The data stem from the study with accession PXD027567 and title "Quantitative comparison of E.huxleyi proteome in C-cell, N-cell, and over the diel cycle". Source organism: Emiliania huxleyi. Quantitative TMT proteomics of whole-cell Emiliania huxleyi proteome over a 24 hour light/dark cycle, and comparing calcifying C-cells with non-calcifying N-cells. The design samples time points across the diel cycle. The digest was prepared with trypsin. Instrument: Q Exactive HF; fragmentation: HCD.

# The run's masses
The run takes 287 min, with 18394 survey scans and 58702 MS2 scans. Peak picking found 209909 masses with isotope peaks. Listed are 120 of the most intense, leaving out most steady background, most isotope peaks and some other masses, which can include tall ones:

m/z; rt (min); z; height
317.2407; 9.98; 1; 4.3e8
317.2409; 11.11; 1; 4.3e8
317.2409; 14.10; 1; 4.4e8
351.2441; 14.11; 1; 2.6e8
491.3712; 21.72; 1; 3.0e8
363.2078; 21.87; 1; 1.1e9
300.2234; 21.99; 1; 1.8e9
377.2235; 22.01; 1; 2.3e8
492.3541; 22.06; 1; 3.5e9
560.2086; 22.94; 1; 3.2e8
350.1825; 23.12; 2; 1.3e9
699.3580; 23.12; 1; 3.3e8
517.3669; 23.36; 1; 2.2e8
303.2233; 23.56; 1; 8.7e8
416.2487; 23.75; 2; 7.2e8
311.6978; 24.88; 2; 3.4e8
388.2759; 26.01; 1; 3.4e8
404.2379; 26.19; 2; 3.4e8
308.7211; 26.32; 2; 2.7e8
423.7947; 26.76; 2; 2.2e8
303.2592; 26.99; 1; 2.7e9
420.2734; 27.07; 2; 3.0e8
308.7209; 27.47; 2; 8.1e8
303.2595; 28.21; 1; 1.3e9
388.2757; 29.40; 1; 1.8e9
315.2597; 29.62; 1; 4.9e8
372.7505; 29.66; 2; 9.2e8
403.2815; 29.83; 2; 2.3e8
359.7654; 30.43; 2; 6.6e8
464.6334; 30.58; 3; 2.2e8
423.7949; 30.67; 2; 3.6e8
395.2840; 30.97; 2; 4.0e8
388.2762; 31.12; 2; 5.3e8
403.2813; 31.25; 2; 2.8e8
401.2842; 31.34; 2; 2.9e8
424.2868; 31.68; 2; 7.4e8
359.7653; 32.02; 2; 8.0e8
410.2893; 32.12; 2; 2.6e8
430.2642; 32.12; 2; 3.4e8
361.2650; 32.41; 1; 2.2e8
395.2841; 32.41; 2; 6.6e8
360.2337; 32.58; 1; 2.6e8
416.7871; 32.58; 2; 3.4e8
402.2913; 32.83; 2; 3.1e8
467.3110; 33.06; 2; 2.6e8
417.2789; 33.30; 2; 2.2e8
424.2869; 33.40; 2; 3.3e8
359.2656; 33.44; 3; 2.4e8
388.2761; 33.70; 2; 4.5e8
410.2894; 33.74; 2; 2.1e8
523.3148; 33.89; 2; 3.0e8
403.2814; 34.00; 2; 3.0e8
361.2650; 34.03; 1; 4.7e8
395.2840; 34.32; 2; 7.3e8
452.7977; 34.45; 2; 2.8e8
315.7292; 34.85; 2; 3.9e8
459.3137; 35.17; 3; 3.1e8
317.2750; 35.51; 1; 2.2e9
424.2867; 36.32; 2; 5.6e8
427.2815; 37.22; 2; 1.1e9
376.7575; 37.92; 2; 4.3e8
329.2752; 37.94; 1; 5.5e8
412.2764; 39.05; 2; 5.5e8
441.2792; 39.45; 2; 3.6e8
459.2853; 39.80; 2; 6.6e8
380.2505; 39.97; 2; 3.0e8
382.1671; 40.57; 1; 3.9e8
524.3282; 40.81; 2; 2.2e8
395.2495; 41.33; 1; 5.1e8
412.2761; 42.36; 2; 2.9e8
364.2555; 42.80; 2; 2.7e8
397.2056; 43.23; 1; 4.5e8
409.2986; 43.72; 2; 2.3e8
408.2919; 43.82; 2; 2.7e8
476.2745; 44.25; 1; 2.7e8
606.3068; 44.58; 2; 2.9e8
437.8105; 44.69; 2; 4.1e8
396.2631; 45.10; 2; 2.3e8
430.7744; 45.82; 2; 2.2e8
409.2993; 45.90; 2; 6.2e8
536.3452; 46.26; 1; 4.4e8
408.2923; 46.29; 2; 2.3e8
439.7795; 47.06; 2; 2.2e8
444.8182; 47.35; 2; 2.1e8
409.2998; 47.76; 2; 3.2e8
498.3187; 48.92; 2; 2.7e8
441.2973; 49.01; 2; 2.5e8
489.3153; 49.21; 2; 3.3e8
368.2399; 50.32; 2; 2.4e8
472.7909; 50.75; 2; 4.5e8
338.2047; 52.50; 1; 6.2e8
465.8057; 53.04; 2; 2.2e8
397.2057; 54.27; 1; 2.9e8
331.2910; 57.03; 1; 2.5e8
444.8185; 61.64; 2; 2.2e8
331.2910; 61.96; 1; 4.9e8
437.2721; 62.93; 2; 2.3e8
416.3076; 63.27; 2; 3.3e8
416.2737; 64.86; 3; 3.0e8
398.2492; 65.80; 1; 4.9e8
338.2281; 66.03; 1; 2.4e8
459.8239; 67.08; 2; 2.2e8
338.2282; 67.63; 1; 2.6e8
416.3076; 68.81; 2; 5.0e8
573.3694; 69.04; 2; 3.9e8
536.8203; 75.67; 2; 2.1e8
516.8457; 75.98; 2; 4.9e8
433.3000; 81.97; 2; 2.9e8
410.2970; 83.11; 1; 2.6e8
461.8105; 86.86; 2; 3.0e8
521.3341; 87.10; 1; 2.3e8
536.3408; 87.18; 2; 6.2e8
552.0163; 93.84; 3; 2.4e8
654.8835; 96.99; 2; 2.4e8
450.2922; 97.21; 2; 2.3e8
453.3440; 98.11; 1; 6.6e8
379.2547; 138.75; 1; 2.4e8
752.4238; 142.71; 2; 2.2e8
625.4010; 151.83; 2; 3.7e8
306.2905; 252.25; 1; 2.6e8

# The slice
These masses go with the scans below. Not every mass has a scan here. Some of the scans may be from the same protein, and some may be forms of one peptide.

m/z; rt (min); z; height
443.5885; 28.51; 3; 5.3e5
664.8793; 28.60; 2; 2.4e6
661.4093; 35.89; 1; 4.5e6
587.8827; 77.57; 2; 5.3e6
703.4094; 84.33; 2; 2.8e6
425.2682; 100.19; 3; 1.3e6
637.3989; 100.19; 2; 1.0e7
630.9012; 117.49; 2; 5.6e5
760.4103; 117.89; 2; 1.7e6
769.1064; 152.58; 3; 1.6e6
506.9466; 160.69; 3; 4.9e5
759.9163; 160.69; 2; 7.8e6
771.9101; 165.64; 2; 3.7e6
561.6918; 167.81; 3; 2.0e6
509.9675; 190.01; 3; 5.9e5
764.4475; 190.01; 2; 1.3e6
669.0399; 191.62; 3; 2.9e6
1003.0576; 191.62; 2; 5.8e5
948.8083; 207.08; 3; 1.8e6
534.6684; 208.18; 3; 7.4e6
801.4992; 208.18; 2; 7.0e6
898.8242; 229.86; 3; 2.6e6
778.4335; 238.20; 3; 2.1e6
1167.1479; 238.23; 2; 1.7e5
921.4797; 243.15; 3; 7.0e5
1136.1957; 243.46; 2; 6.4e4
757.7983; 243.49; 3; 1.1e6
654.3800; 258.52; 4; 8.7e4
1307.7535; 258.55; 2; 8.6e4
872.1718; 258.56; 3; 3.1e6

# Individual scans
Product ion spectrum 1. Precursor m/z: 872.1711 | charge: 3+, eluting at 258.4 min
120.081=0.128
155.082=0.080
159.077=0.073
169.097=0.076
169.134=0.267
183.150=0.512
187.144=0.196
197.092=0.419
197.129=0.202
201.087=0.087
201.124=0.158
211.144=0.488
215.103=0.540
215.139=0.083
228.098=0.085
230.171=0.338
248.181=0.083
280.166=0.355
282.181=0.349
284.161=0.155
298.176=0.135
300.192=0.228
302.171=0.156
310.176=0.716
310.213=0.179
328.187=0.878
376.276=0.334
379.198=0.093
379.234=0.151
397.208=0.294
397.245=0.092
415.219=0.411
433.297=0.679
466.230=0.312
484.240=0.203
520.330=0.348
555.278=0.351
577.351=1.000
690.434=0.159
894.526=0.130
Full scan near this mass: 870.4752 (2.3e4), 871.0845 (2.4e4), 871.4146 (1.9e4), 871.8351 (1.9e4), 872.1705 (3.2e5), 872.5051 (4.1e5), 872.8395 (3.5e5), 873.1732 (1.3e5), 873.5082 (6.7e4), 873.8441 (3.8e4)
Ranking: {"(ac)-ATLSSAEVPLVPVTVLTGFLGSGK(tmt)": 0.90}
From: CobW C-terminal domain-containing protein (EMIHUDRAFT_465373, R1BIX8)
Fragment assignments:
imm(F)	120.081
int(SA)	159.077
int(VP-CO)	169.134
int(PL-CO)	183.150
int(TL-CO)	187.144
b2-H2O	197.092
int(VP)	197.129
int(AE)	201.087
int(LS)	201.124
int(PL)	211.144
b2	215.103
int(TL)	215.139
cleaved tag	230.171
int(PVT-H2O)	280.166
int(TLS-H2O)	284.161
int(PVT)	298.176
a3	300.192
int(TLS)	302.171
b3-H2O	310.176
int(VPL)	310.213
b3	328.187
y1	376.276
b4-H2O	397.208
int(VPVT)	397.245
b4	415.219
y2	433.297
b5-H2O	484.240
y3	520.330
b6-H2O	555.278
y4	577.351
y5	690.434
y7	894.526

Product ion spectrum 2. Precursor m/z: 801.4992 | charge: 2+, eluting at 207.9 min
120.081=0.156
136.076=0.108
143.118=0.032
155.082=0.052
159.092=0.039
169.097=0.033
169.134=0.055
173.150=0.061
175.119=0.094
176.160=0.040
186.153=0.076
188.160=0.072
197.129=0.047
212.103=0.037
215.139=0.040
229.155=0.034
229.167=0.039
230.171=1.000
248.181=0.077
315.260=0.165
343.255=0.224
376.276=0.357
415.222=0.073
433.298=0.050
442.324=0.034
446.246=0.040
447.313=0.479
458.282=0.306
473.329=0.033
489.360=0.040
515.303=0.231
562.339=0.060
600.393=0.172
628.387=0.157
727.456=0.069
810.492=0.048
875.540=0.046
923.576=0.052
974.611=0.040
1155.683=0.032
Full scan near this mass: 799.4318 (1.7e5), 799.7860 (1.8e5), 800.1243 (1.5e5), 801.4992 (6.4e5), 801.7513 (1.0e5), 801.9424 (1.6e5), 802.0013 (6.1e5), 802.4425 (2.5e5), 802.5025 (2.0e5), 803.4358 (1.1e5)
Ranking: {"(tmt)-LDGIVTLVDAK(tmt)": 0.99}
From: CobW C-terminal domain-containing protein (EMIHUDRAFT_465373, R1BIX8)
Fragment assignments:
int(TL-H2O)	197.129
int(TL)	215.139
cleaved tag	230.171
a1	315.260
b1	343.255
y1	376.276
y2	447.313
b2	458.282
b3	515.303
y3	562.339
a4	600.393
b4	628.387
b5	727.456
b6-H2O	810.492
y6	875.540
b7-H2O	923.576
y7	974.611
b9	1155.683

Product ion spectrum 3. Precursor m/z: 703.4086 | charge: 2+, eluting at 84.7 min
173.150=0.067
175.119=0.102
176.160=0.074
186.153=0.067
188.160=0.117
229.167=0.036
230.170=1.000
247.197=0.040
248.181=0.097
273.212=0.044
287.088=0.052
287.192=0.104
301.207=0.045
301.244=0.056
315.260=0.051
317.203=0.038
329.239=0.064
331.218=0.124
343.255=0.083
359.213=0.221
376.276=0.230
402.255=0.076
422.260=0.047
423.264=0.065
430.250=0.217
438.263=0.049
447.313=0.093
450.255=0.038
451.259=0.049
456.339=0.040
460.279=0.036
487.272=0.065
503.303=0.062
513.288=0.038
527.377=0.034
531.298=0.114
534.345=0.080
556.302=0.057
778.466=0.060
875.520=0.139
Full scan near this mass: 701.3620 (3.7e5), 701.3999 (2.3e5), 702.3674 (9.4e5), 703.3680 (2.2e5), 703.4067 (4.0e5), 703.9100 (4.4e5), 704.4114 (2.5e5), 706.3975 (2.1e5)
Ranking: {"(tmt)-EATPPFSAK(tmt)": 0.95}
From: Methyltransferase domain-containing protein (EHUX00137_LOCUS42234, A0A6V2XBP2)
Fragment assignments:
cleaved tag	230.170
a1	331.218
b1	359.213
y1	376.276
a2	402.255
b2	430.250
y6 2+	438.263
y2	447.313
a3	503.303
b3-H2O	513.288
b3	531.298
y3	534.345
y5	778.466
y6	875.520

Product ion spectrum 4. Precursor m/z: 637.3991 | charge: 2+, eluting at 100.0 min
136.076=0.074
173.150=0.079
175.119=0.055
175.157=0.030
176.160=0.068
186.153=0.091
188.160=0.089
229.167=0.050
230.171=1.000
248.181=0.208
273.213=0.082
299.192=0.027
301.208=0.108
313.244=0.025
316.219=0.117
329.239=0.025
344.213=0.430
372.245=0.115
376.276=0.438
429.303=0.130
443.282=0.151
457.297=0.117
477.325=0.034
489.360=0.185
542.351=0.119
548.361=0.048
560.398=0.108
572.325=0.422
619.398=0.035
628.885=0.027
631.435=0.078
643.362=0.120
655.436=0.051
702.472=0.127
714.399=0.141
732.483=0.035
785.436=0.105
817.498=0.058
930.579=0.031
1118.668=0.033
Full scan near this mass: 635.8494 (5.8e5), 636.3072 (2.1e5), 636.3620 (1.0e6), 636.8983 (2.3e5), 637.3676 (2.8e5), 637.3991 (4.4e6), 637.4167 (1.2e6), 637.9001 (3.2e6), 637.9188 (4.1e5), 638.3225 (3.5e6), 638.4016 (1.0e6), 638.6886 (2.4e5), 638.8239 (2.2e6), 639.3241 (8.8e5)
Ranking: {"(tmt)-NIDAAALK(tmt)": 0.99}
From: CobW C-terminal domain-containing protein (EMIHUDRAFT_465373, R1BIX8)
Fragment assignments:
cleaved tag	230.171
y4 2+	316.219
b1	344.213
y1	376.276
a2	429.303
b2	457.297
y2	489.360
y3	560.398
b3	572.325
p-NH3 2+	628.885
y4	631.435
b4	643.362
y5	702.472
b5	714.399
b6	785.436
y6	817.498
y7	930.579

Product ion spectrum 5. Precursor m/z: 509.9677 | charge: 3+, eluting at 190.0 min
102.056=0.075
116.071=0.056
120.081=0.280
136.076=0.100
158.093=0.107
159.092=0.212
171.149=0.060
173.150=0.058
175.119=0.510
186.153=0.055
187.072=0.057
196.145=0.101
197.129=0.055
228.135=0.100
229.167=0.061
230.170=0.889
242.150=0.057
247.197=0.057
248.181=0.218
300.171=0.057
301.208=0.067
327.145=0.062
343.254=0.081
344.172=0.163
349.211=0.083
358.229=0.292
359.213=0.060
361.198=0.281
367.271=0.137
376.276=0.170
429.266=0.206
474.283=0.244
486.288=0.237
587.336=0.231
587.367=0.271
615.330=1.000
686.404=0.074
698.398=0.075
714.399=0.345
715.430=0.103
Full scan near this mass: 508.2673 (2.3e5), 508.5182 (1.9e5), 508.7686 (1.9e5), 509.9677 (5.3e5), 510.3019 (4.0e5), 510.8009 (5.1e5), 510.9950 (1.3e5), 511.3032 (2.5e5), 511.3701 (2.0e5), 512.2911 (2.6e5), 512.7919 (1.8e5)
Ranking: {"(tmt)-QAGEVVQLLWR": 0.99}
From: CobW C-terminal domain-containing protein (EMIHUDRAFT_465373, R1BIX8)
Fragment assignments:
imm(E)	102.056
y1-NH3	158.093
imm(W)	159.092
y1	175.119
int(GE)	187.072
int(VQ)	228.135
cleaved tag	230.170
int(QL)	242.150
int(LW)	300.171
y2-NH3	344.172
b1	358.229
y2	361.198
b2	429.266
y3	474.283
b3	486.288
a4	587.336
y4	587.367
b4	615.330
a5	686.404
y5-NH3	698.398
b5	714.399
y5	715.430

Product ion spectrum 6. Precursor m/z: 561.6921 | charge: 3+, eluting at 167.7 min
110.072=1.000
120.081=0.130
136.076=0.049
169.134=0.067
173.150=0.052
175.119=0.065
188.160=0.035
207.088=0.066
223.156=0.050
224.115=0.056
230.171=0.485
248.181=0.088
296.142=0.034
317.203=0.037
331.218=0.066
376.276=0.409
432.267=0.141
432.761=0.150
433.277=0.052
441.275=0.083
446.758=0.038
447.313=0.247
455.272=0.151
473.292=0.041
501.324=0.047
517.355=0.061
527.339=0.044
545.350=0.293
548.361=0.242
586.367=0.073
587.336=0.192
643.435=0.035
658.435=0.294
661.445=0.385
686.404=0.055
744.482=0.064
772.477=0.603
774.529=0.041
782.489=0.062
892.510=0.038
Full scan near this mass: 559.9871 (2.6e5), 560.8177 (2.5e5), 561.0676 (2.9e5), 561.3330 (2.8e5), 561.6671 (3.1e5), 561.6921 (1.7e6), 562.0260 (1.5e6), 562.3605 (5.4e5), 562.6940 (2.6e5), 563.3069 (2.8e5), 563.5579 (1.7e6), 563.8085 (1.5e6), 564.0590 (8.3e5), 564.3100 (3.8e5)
Ranking: {"(tmt)-TTLLNHILTAK(tmt)": 0.99}
From: CobW C-terminal domain-containing protein (EMIHUDRAFT_465373, R1BIX8)
Fragment assignments:
imm(H)	110.072
cleaved tag	230.171
b1	331.218
y1	376.276
b2	432.267
b6-NH3 2+	446.758
y2	447.313
b6 2+	455.272
a3	517.355
b3-H2O	527.339
b3	545.350
y3	548.361
y4-H2O	643.435
b4	658.435
y4	661.445
a5	744.482
b5	772.477
y5	774.529
b6-NH3	892.510

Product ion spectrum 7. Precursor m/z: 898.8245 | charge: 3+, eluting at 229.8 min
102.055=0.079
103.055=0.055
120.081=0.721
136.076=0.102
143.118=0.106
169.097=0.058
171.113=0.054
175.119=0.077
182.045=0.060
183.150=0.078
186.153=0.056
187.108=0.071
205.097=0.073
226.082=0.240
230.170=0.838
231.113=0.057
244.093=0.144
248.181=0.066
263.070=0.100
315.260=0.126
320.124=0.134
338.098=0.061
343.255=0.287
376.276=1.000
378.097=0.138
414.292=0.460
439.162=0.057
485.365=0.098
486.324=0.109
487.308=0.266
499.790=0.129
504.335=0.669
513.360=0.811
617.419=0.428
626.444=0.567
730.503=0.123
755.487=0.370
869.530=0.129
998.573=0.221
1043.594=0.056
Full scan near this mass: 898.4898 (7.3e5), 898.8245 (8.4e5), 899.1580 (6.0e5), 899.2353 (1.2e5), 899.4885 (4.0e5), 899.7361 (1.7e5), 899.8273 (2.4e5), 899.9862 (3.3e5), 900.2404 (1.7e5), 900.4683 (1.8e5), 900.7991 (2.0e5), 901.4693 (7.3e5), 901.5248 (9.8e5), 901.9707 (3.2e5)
Ranking: {"(tmt)-IAVIENEFGDVGIDDM(ox)LLQK(tmt) with an M+1 precursor": 0.99}
From: CobW C-terminal domain-containing protein (EMIHUDRAFT_465373, R1BIX8)
Fragment assignments:
imm(E)	102.055
imm(F)	120.081
int(AV-CO)	143.118
int(AV)	171.113
int(FG)	205.097
int(EN-H2O)	226.082
cleaved tag	230.170
int(EN)	244.093
int(DM(ox))	263.070
a1	315.260
int(FGD)	320.124
b1	343.255
y1	376.276
int(DDM(ox))	378.097
b2	414.292
a3	485.365
y2-H2O	486.324
y2-NH3	487.308
y2	504.335
b3	513.360
y3	617.419
b4	626.444
y4	730.503
b5	755.487
b6	869.530
b7	998.573
y7-CH4SO	1043.594

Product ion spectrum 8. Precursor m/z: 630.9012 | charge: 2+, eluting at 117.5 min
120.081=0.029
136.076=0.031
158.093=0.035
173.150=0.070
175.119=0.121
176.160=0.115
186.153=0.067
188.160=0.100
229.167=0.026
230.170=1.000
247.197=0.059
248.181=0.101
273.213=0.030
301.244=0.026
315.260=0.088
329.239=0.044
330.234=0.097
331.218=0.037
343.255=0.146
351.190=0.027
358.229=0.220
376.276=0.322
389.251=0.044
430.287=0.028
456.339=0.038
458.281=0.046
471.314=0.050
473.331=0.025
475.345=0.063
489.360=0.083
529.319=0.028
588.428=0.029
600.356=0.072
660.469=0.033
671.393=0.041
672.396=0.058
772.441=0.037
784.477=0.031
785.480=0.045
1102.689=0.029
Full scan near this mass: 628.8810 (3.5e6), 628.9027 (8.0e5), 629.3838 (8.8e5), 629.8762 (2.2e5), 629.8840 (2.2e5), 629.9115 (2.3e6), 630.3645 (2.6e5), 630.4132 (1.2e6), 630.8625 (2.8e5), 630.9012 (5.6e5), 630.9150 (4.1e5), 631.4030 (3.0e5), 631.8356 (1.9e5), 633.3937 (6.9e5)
Ranking: {"(tmt)-LLSNDIK(tmt)": 0.40}
From: Uncharacterized protein (EMIHUDRAFT_202759, R1D9J6), if the peptide is right
Fragment assignments:
cleaved tag	230.170
a1	315.260
b1	343.255
y1	376.276
b2	456.339
y2	489.360
b5	772.441

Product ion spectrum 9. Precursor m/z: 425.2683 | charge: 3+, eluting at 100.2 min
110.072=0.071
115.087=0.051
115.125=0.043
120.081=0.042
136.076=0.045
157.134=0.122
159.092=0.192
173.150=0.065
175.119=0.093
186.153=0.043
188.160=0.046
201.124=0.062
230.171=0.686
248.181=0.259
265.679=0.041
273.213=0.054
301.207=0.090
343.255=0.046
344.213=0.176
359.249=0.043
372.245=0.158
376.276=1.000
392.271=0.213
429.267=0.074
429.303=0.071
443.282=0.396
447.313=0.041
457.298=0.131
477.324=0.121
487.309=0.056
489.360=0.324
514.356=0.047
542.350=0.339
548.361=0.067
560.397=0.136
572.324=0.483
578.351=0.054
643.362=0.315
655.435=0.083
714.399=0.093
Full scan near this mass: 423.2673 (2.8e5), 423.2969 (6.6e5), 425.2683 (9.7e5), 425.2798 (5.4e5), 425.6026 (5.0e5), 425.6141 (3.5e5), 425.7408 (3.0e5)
Same neutral mass as scan 4, at another charge and at about the same time. The peaks in common include that scan's b1, b2, b3, b4, b5, y1, y2 and y3.
Ranking: {"(tmt)-NIDAAALK(tmt)": 0.99}
From: CobW C-terminal domain-containing protein (EMIHUDRAFT_465373, R1BIX8)
Fragment assignments:
cleaved tag	230.171
b1	344.213
y1-NH3	359.249
y1	376.276
a2	429.303
b2	457.298
y2	489.360
y3	560.397
b3	572.324
b4	643.362
b5	714.399

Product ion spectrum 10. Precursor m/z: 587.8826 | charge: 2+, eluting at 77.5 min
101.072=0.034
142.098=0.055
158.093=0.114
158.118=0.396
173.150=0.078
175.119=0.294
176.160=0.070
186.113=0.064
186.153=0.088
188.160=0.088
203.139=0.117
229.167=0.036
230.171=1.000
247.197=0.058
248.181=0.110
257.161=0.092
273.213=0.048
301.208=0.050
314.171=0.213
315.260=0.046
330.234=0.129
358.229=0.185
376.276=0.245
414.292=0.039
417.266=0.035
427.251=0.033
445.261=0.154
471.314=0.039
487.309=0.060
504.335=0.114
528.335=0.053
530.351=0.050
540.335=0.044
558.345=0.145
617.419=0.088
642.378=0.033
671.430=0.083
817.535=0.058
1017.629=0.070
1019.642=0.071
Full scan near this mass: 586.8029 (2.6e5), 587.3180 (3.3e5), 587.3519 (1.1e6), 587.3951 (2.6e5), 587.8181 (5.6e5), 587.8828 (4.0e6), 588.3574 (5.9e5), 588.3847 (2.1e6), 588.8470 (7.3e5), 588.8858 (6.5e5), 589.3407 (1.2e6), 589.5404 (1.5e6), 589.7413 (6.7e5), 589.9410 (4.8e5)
Ranking: {"(tmt)-AGSLLQK(tmt)": 0.90}
From: Uncharacterized protein (EMIHUDRAFT_228661, R1FMB6)
Fragment assignments:
imm(Q)	101.072
cleaved tag	230.171
a1	273.213
b1	301.208
a2	330.234
b2	358.229
y1	376.276
a3	417.266
b3-H2O	427.251
b3	445.261
y2-NH3	487.309
y2	504.335
a4	530.351
b4-H2O	540.335
b4	558.345
y3	617.419
b5	671.430
y5	817.535

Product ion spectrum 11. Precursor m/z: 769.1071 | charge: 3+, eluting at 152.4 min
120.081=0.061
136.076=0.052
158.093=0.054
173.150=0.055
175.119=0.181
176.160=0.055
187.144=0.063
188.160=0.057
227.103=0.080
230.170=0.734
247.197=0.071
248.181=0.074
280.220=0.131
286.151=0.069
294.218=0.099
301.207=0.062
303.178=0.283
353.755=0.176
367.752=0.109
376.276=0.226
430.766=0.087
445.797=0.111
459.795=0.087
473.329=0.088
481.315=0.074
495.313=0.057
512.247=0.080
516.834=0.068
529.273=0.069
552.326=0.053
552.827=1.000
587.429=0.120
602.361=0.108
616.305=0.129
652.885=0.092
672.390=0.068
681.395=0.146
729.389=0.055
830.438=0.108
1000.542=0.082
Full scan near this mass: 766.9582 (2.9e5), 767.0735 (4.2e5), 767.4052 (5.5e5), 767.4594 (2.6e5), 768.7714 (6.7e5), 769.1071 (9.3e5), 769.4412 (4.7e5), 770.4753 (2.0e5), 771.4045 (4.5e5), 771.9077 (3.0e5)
Ranking: {"(tmt)-K(tmt)FPSADVTGITISPEQR with an M+1 precursor": 0.99}
From: Methyltransferase domain-containing protein (EHUX00137_LOCUS42234, A0A6V2XBP2)
Fragment assignments:
imm(F)	120.081
y1-NH3	158.093
y1	175.119
int(PE)	227.103
cleaved tag	230.170
y2-NH3	286.151
b1 2+	294.218
y2	303.178
b2 2+	367.752
b4 2+	459.795
b5 2+	495.313
y4-NH3	512.247
y4	529.273
b6 2+	552.827
b1	587.429
b7 2+	602.361
y5	616.305
b8 2+	652.885
b9-H2O 2+	672.390
b9 2+	681.395
y6	729.389
y7	830.438
y9	1000.542

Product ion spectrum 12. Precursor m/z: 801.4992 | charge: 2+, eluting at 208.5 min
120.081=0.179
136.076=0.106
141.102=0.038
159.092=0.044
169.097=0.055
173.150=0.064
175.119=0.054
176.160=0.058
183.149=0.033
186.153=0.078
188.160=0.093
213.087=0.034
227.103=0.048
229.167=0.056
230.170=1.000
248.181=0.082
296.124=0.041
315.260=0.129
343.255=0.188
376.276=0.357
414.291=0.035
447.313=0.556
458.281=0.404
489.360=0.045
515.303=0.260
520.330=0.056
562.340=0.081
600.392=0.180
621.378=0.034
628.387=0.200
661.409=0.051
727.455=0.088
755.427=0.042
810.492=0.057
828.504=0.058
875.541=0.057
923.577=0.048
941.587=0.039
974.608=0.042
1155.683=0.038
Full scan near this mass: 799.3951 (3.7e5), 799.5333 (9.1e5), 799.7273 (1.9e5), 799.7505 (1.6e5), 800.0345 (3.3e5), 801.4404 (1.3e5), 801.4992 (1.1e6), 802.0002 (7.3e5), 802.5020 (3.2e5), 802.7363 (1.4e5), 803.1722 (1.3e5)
The same precursor as scan 2. The peaks in common include scan 2's b4, b5, b9, y1, y2, y3, y6 and y7.
Ranking: {"(tmt)-LDGIVTLVDAK(tmt)": 0.99}
From: CobW C-terminal domain-containing protein (EMIHUDRAFT_465373, R1BIX8)
Fragment assignments:
cleaved tag	230.170
a1	315.260
b1	343.255
y1	376.276
y2	447.313
b2	458.281
b3	515.303
y3	562.340
a4	600.392
b4	628.387
y4	661.409
b5	727.455
b6-H2O	810.492
b6	828.504
y6	875.541
b7-H2O	923.577
b7	941.587
y7	974.608
b9	1155.683

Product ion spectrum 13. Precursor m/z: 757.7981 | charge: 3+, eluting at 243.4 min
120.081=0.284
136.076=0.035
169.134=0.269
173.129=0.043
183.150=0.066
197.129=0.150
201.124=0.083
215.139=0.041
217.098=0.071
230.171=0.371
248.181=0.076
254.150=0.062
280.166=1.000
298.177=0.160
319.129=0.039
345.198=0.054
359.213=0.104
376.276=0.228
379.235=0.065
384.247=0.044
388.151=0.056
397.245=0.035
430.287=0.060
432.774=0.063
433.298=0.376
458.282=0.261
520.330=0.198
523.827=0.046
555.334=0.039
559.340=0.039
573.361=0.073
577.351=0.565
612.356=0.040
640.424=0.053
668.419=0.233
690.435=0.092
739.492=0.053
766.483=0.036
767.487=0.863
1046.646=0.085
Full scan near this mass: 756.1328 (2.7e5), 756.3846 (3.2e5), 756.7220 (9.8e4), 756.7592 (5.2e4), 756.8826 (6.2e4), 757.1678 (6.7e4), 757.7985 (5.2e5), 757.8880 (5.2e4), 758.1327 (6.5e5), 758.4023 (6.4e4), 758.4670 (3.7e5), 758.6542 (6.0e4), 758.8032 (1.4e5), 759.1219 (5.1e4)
Relative to scan 1, the neutral mass is about 343.12 Da lighter. The peaks in common include that scan's y1, y2, y3, y4 and y5.
Ranking: {"(tmt)-EVPLVPVTVLTGFLGSGK(tmt)": 0.99}
From: CobW C-terminal domain-containing protein (EMIHUDRAFT_465373, R1BIX8)
Fragment assignments:
imm(F)	120.081
int(VP-CO)	169.134
int(VT-CO)	173.129
int(VP)	197.129
int(VT)	201.124
int(LT)	215.139
cleaved tag	230.171
int(PVT-H2O)	280.166
int(PVT)	298.177
b1	359.213
y1	376.276
int(VPVT)	397.245
a2	430.287
y2	433.298
b2	458.282
y3	520.330
b3	555.334
y4-H2O	559.340
y4	577.351
a4	640.424
b4	668.419
y5	690.435
a5	739.492
b5	767.487
b8-H2O	1046.646

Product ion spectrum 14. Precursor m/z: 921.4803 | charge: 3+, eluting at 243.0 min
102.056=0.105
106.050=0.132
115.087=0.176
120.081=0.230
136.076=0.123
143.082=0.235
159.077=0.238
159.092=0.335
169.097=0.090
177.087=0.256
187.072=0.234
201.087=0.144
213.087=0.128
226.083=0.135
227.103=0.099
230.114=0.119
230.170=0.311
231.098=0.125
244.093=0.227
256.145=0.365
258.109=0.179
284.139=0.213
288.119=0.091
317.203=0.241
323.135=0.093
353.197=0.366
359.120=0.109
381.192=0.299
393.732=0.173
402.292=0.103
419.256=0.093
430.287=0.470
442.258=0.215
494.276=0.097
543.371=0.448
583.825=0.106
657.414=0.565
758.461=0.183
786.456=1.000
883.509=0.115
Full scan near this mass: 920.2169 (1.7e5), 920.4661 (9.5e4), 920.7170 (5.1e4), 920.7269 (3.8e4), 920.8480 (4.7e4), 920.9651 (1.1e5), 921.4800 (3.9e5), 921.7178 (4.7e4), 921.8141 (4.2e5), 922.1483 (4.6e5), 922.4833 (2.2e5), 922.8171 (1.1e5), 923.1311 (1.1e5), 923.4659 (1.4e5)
Ranking: not identified

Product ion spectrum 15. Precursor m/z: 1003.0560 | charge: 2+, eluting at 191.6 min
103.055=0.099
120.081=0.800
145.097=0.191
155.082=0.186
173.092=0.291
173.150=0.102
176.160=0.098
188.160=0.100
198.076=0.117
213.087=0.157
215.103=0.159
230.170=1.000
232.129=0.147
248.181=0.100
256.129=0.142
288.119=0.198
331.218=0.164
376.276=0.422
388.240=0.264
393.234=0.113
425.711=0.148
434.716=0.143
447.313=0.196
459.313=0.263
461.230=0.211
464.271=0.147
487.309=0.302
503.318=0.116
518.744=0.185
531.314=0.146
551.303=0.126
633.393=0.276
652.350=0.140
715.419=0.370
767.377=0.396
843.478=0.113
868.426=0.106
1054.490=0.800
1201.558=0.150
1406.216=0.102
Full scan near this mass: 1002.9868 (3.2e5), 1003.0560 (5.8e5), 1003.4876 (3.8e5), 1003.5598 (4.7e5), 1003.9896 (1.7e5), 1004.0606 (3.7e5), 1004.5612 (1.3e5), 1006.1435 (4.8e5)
Ranking: {"(tmt)-TGVLDQVVTDDWAK(tmt)": 0.99}
From: Methyltransferase domain-containing protein (EHUX00137_LOCUS42234, A0A6V2XBP2)
Fragment assignments:
cleaved tag	230.170
b1	331.218
y1	376.276
b2	388.240
y2	447.313
a3	459.313
b3	487.309
y3	633.393
b5	715.419
b6	843.478

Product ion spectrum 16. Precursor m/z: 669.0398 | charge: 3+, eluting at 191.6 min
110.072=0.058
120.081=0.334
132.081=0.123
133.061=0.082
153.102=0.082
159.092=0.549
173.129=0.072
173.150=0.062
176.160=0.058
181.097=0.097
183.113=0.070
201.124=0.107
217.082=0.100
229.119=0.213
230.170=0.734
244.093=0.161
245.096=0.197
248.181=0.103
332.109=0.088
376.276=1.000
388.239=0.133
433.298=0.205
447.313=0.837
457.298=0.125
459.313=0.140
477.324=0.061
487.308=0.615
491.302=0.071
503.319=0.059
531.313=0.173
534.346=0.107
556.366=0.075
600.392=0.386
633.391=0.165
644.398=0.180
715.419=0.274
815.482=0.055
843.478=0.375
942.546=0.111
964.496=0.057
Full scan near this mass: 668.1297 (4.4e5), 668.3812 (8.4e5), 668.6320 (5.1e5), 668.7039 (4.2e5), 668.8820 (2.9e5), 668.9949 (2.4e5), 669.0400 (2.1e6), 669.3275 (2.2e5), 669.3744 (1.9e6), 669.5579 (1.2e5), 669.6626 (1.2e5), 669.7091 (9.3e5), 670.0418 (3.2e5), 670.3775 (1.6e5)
Same neutral mass as scan 15, in a different charge state and at about the same time. Recurring here: scan 15's b2, b3, b5, b6, y1, y2 and y3.
Ranking: {"(tmt)-TGVLDQVVTDDWAK(tmt)": 0.99}
From: Methyltransferase domain-containing protein (EHUX00137_LOCUS42234, A0A6V2XBP2)
Fragment assignments:
imm(W)	159.092
int(VT-CO)	173.129
int(VT-H2O)	183.113
int(VT)	201.124
int(TD)	217.082
int(LD)	229.119
cleaved tag	230.170
int(DQ)	244.093
int(TDD)	332.109
y1	376.276
b2	388.239
y2	447.313
a3	459.313
b3	487.308
b4	600.392
y3	633.391
b5	715.419
b6	843.478
b7	942.546
y6	964.496
Probable co-eluting peptide: (tmt)-AGVVTTGFIDEHPELLQVTGK(tmt) (4+), giving y2 433.298, b3 457.298, y3 534.346, b4 556.366, b7 815.482

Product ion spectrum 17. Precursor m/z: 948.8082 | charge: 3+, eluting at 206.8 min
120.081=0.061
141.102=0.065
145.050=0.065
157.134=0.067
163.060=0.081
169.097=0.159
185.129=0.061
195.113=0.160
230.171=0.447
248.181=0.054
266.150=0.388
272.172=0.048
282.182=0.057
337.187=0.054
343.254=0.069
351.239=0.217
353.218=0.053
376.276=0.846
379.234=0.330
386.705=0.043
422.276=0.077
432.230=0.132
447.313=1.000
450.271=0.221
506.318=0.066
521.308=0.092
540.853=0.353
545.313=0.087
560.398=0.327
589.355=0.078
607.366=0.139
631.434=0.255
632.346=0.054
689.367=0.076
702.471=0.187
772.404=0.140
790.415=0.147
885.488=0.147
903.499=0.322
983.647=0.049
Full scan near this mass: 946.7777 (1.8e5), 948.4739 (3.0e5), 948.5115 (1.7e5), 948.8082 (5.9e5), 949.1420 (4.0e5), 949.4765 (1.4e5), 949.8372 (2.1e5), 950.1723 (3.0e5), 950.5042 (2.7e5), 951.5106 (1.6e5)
Ranking: unidentified

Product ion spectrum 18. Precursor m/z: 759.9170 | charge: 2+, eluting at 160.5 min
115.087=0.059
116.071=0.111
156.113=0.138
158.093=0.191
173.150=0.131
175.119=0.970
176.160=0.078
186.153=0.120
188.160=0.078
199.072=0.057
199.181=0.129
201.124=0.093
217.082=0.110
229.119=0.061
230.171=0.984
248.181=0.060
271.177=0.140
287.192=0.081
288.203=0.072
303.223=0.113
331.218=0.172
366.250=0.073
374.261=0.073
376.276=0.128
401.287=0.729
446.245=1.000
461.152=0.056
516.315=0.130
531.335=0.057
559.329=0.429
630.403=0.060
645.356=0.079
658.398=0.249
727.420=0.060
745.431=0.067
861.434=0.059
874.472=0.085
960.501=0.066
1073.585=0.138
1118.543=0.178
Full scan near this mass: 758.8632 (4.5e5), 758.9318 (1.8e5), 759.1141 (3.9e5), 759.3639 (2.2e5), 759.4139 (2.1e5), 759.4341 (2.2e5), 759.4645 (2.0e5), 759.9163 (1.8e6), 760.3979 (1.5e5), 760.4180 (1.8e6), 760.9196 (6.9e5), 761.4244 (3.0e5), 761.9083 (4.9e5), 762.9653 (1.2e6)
Ranking: {"(tmt)-TDLVSEEDLLR": 0.99}
From: CobW C-terminal domain-containing protein (EMIHUDRAFT_465373, R1BIX8)
Fragment assignments:
y1-NH3	158.093
y1	175.119
int(SE-H2O)	199.072
int(DL-CO)	201.124
int(SE)	217.082
int(DL)	229.119
cleaved tag	230.171
y2-NH3	271.177
y2	288.203
a1	303.223
b1	331.218
y3	401.287
b2	446.245
int(SEED)	461.152
y4	516.315
a3	531.335
b3	559.329
a4	630.403
y5	645.356
b4	658.398
b5-H2O	727.420
b5	745.431
y7	861.434
b6	874.472
y8	960.501
y9	1073.585
b8	1118.543

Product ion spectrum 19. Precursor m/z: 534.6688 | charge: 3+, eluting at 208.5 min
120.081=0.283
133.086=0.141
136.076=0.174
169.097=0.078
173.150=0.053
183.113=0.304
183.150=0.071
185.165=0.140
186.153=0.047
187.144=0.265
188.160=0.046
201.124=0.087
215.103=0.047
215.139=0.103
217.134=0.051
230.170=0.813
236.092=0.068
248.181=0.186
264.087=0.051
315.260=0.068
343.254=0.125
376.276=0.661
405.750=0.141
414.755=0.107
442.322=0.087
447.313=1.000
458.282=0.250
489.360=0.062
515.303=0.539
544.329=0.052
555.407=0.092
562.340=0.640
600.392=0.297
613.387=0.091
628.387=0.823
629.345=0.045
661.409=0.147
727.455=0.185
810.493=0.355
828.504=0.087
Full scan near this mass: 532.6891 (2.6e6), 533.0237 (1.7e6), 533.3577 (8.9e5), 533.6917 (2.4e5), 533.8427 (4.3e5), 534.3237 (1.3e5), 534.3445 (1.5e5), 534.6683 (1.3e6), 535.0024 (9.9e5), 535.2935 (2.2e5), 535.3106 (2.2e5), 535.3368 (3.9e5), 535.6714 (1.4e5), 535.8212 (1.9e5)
Same neutral mass as scan 2, in a different charge state. Shared peaks include that scan's b1, b2, b3, b4, b5, y1, y2 and y3.
Ranking: {"(tmt)-LDGIVTLVDAK(tmt)": 0.99}
From: CobW C-terminal domain-containing protein (EMIHUDRAFT_465373, R1BIX8)
Fragment assignments:
int(VT-H2O)	183.113
int(TL-CO)	187.144
int(VT)	201.124
int(VD)	215.103
int(TL)	215.139
cleaved tag	230.170
a1	315.260
b1	343.254
y1	376.276
y2	447.313
b2	458.282
b3	515.303
y3-H2O	544.329
y3	562.340
a4	600.392
b4	628.387
y4	661.409
b5	727.455
b6-H2O	810.493
b6	828.504

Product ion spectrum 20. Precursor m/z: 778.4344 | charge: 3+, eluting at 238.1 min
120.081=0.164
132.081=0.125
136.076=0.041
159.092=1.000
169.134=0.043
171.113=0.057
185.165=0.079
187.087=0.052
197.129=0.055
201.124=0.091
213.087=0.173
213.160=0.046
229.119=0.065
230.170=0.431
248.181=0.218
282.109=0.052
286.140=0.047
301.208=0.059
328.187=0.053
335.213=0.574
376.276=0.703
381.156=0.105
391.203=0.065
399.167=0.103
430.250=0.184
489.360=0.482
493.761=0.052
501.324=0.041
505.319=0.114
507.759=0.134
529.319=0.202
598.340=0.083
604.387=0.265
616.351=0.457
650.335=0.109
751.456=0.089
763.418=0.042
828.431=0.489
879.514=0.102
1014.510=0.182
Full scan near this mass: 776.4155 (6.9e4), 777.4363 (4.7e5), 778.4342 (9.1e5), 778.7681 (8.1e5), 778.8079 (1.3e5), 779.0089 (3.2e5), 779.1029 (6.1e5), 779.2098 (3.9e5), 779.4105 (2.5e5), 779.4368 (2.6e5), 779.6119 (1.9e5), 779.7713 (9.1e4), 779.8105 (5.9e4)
Ranking: {"(tmt)-AEVSPDWVLDIGAFDLK(tmt)": 0.99}
From: CobW C-terminal domain-containing protein (EMIHUDRAFT_465373, R1BIX8)
Fragment assignments:
imm(F)	120.081
imm(W)	159.092
int(IG)	171.113
int(VL-CO)	185.165
int(EV-CO)	201.124
int(PD)	213.087
int(VL)	213.160
int(EV)	229.119
cleaved tag	230.170
int(DIG)	286.140
b1	301.208
int(VLD)	328.187
y1	376.276
int(PDW)	399.167
b2	430.250
y2	489.360
a3	501.324
b3	529.319
b4-H2O	598.340
y3	604.387
b4	616.351
y4	751.456
b6	828.431
y6	879.514
b7	1014.510

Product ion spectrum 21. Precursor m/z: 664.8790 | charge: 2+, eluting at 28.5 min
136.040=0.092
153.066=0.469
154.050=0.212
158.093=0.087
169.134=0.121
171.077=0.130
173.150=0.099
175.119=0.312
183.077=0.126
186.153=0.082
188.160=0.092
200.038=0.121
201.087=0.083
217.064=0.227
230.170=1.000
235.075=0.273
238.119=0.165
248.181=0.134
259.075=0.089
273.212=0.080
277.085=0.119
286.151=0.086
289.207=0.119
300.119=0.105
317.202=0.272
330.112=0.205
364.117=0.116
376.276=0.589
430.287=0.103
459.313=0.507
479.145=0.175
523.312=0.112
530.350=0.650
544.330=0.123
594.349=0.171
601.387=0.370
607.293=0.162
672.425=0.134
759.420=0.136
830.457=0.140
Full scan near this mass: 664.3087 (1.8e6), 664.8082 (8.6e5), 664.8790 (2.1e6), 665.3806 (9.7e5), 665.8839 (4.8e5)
Ranking: {"(tmt)-SINSQAPVQR": 0.99}
From: CobW C-terminal domain-containing protein (EMIHUDRAFT_465373, R1BIX8)
Fragment assignments:
y1-NH3	158.093
y1	175.119
cleaved tag	230.170
y2-NH3	286.151
a1	289.207
b1	317.202
b2	430.287
b3	544.330
b5	759.420
b6	830.457

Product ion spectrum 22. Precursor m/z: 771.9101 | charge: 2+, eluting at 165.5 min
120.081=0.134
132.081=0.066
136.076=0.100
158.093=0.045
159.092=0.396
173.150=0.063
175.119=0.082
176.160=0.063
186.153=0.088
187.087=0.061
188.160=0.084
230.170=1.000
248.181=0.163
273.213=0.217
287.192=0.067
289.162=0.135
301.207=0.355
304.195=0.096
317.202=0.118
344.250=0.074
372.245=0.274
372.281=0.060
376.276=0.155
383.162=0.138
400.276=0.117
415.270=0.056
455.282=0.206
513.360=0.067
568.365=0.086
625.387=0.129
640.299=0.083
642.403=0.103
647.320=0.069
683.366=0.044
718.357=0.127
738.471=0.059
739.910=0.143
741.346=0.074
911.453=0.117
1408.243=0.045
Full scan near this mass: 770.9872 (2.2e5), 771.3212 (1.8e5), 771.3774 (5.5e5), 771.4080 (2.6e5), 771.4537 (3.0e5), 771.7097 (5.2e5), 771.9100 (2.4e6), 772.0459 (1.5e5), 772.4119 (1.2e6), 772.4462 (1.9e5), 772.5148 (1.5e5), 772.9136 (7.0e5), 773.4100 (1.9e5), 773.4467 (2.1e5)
Ranking: unassigned

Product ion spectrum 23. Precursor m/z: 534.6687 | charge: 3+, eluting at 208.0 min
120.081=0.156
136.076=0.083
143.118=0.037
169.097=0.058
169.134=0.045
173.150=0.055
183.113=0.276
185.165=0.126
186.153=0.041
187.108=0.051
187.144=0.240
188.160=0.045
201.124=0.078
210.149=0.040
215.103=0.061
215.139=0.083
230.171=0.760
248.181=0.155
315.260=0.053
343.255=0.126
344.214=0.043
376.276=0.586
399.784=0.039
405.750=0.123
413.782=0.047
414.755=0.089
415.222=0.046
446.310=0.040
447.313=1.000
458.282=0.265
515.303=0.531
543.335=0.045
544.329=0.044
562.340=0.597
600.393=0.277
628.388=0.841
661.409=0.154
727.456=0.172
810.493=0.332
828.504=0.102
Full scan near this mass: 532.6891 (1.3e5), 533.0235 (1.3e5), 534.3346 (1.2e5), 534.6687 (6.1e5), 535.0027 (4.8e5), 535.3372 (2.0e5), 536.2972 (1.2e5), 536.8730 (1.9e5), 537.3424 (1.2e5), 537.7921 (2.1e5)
Same precursor as scan 19. Recurring here: that scan's b3, b4, b5, b6, y1, y2, y3 and y4.
Ranking: {"(tmt)-LDGIVTLVDAK(tmt)": 0.99}
From: CobW C-terminal domain-containing protein (EMIHUDRAFT_465373, R1BIX8)
Fragment assignments:
int(VT-H2O)	183.113
int(VD-CO)	187.108
int(TL-CO)	187.144
int(VT)	201.124
int(VD)	215.103
int(TL)	215.139
cleaved tag	230.171
a1	315.260
b1	343.255
y1	376.276
y2	447.313
b2	458.282
b3	515.303
y3-H2O	544.329
y3	562.340
a4	600.393
b4	628.388
y4	661.409
b5	727.456
b6-H2O	810.493
b6	828.504

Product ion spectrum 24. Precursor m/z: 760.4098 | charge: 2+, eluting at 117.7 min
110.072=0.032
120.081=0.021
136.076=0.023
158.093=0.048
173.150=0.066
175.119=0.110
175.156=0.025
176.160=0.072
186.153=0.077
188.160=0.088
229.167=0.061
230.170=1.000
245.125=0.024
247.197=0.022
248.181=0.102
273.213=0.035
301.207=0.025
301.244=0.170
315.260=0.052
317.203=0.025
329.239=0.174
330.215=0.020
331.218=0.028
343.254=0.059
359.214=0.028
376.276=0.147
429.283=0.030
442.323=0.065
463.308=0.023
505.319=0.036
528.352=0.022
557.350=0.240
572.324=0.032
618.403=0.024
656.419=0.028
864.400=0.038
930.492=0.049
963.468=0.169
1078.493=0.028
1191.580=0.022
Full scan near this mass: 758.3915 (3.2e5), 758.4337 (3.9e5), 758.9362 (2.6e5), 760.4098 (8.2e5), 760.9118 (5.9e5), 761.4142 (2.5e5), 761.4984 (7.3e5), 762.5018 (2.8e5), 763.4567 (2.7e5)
Ranking: {"(tmt)-VLDVGC(cam)GIGGTSR": 0.99}
From: Methyltransferase domain-containing protein (EHUX00137_LOCUS42234, A0A6V2XBP2)
Fragment assignments:
y1-NH3	158.093
y1	175.119
cleaved tag	230.170
y2-NH3	245.125
a1	301.244
b1	329.239
b2	442.323
b3	557.350
b4	656.419
y9	864.400
b7	930.492
y10	963.468
y11	1078.493
y12	1191.580

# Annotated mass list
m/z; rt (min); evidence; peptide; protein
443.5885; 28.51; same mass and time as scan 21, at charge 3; (tmt)-SINSQAPVQR; CobW C-terminal domain-containing protein (R1BIX8)
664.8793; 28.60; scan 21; (tmt)-SINSQAPVQR; CobW C-terminal domain-containing protein (R1BIX8)
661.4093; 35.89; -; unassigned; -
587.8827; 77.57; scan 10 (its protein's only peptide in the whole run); (tmt)-AGSLLQK(tmt); Uncharacterized protein (R1FMB6) (rests on one peptide)
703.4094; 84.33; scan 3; (tmt)-EATPPFSAK(tmt); Methyltransferase domain-containing protein (A0A6V2XBP2)
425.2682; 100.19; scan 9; (tmt)-NIDAAALK(tmt); CobW C-terminal domain-containing protein (R1BIX8)
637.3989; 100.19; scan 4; (tmt)-NIDAAALK(tmt); CobW C-terminal domain-containing protein (R1BIX8)
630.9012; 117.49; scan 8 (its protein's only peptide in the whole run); (tmt)-LLSNDIK(tmt) (only a guess); Uncharacterized protein (R1D9J6), if the peptide is right (rests on one peptide)
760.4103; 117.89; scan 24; (tmt)-VLDVGC(cam)GIGGTSR; Methyltransferase domain-containing protein (A0A6V2XBP2)
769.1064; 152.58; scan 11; (tmt)-K(tmt)FPSADVTGITISPEQR with an M+1 precursor; Methyltransferase domain-containing protein (A0A6V2XBP2)
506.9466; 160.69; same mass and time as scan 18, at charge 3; (tmt)-TDLVSEEDLLR; CobW C-terminal domain-containing protein (R1BIX8)
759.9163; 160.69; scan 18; (tmt)-TDLVSEEDLLR; CobW C-terminal domain-containing protein (R1BIX8)
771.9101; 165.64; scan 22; unassigned; -
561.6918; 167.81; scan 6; (tmt)-TTLLNHILTAK(tmt); CobW C-terminal domain-containing protein (R1BIX8)
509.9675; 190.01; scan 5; (tmt)-QAGEVVQLLWR; CobW C-terminal domain-containing protein (R1BIX8)
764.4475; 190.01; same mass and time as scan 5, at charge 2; (tmt)-QAGEVVQLLWR; CobW C-terminal domain-containing protein (R1BIX8)
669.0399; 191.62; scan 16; (tmt)-TGVLDQVVTDDWAK(tmt); Methyltransferase domain-containing protein (A0A6V2XBP2)
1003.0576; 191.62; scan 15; (tmt)-TGVLDQVVTDDWAK(tmt); Methyltransferase domain-containing protein (A0A6V2XBP2)
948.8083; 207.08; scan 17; unassigned; -
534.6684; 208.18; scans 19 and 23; (tmt)-LDGIVTLVDAK(tmt); CobW C-terminal domain-containing protein (R1BIX8)
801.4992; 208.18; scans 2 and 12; (tmt)-LDGIVTLVDAK(tmt); CobW C-terminal domain-containing protein (R1BIX8)
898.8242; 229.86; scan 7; (tmt)-IAVIENEFGDVGIDDM(ox)LLQK(tmt) with an M+1 precursor; CobW C-terminal domain-containing protein (R1BIX8)
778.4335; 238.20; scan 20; (tmt)-AEVSPDWVLDIGAFDLK(tmt); CobW C-terminal domain-containing protein (R1BIX8)
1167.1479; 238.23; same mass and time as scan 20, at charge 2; (tmt)-AEVSPDWVLDIGAFDLK(tmt); CobW C-terminal domain-containing protein (R1BIX8)
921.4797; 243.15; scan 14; unassigned; -
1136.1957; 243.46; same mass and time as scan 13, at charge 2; (tmt)-EVPLVPVTVLTGFLGSGK(tmt); CobW C-terminal domain-containing protein (R1BIX8)
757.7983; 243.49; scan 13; (tmt)-EVPLVPVTVLTGFLGSGK(tmt); CobW C-terminal domain-containing protein (R1BIX8)
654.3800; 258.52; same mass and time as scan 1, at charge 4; (ac)-ATLSSAEVPLVPVTVLTGFLGSGK(tmt); CobW C-terminal domain-containing protein (R1BIX8)
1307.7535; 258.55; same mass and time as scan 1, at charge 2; (ac)-ATLSSAEVPLVPVTVLTGFLGSGK(tmt); CobW C-terminal domain-containing protein (R1BIX8)
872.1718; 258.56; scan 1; (ac)-ATLSSAEVPLVPVTVLTGFLGSGK(tmt); CobW C-terminal domain-containing protein (R1BIX8)

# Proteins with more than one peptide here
- Scans 1, 2, 4, 5, 6, 7, 9, 12, 13, 18, 19, 20, 21 and 23: 10 peptides of CobW C-terminal domain-containing protein (EMIHUDRAFT_465373, R1BIX8). These scans cover residues 2-36, 41-60, 140-150, 183-193, 200-209, 213-229, 346-353 and 405-415 of its 464 residues.
- Scans 3, 11, 15, 16 and 24: 4 peptides of Methyltransferase domain-containing protein (EHUX00137_LOCUS42234, A0A6V2XBP2). These scans cover residues 169-181, 186-202, 275-283 and 313-326 of its 388 residues.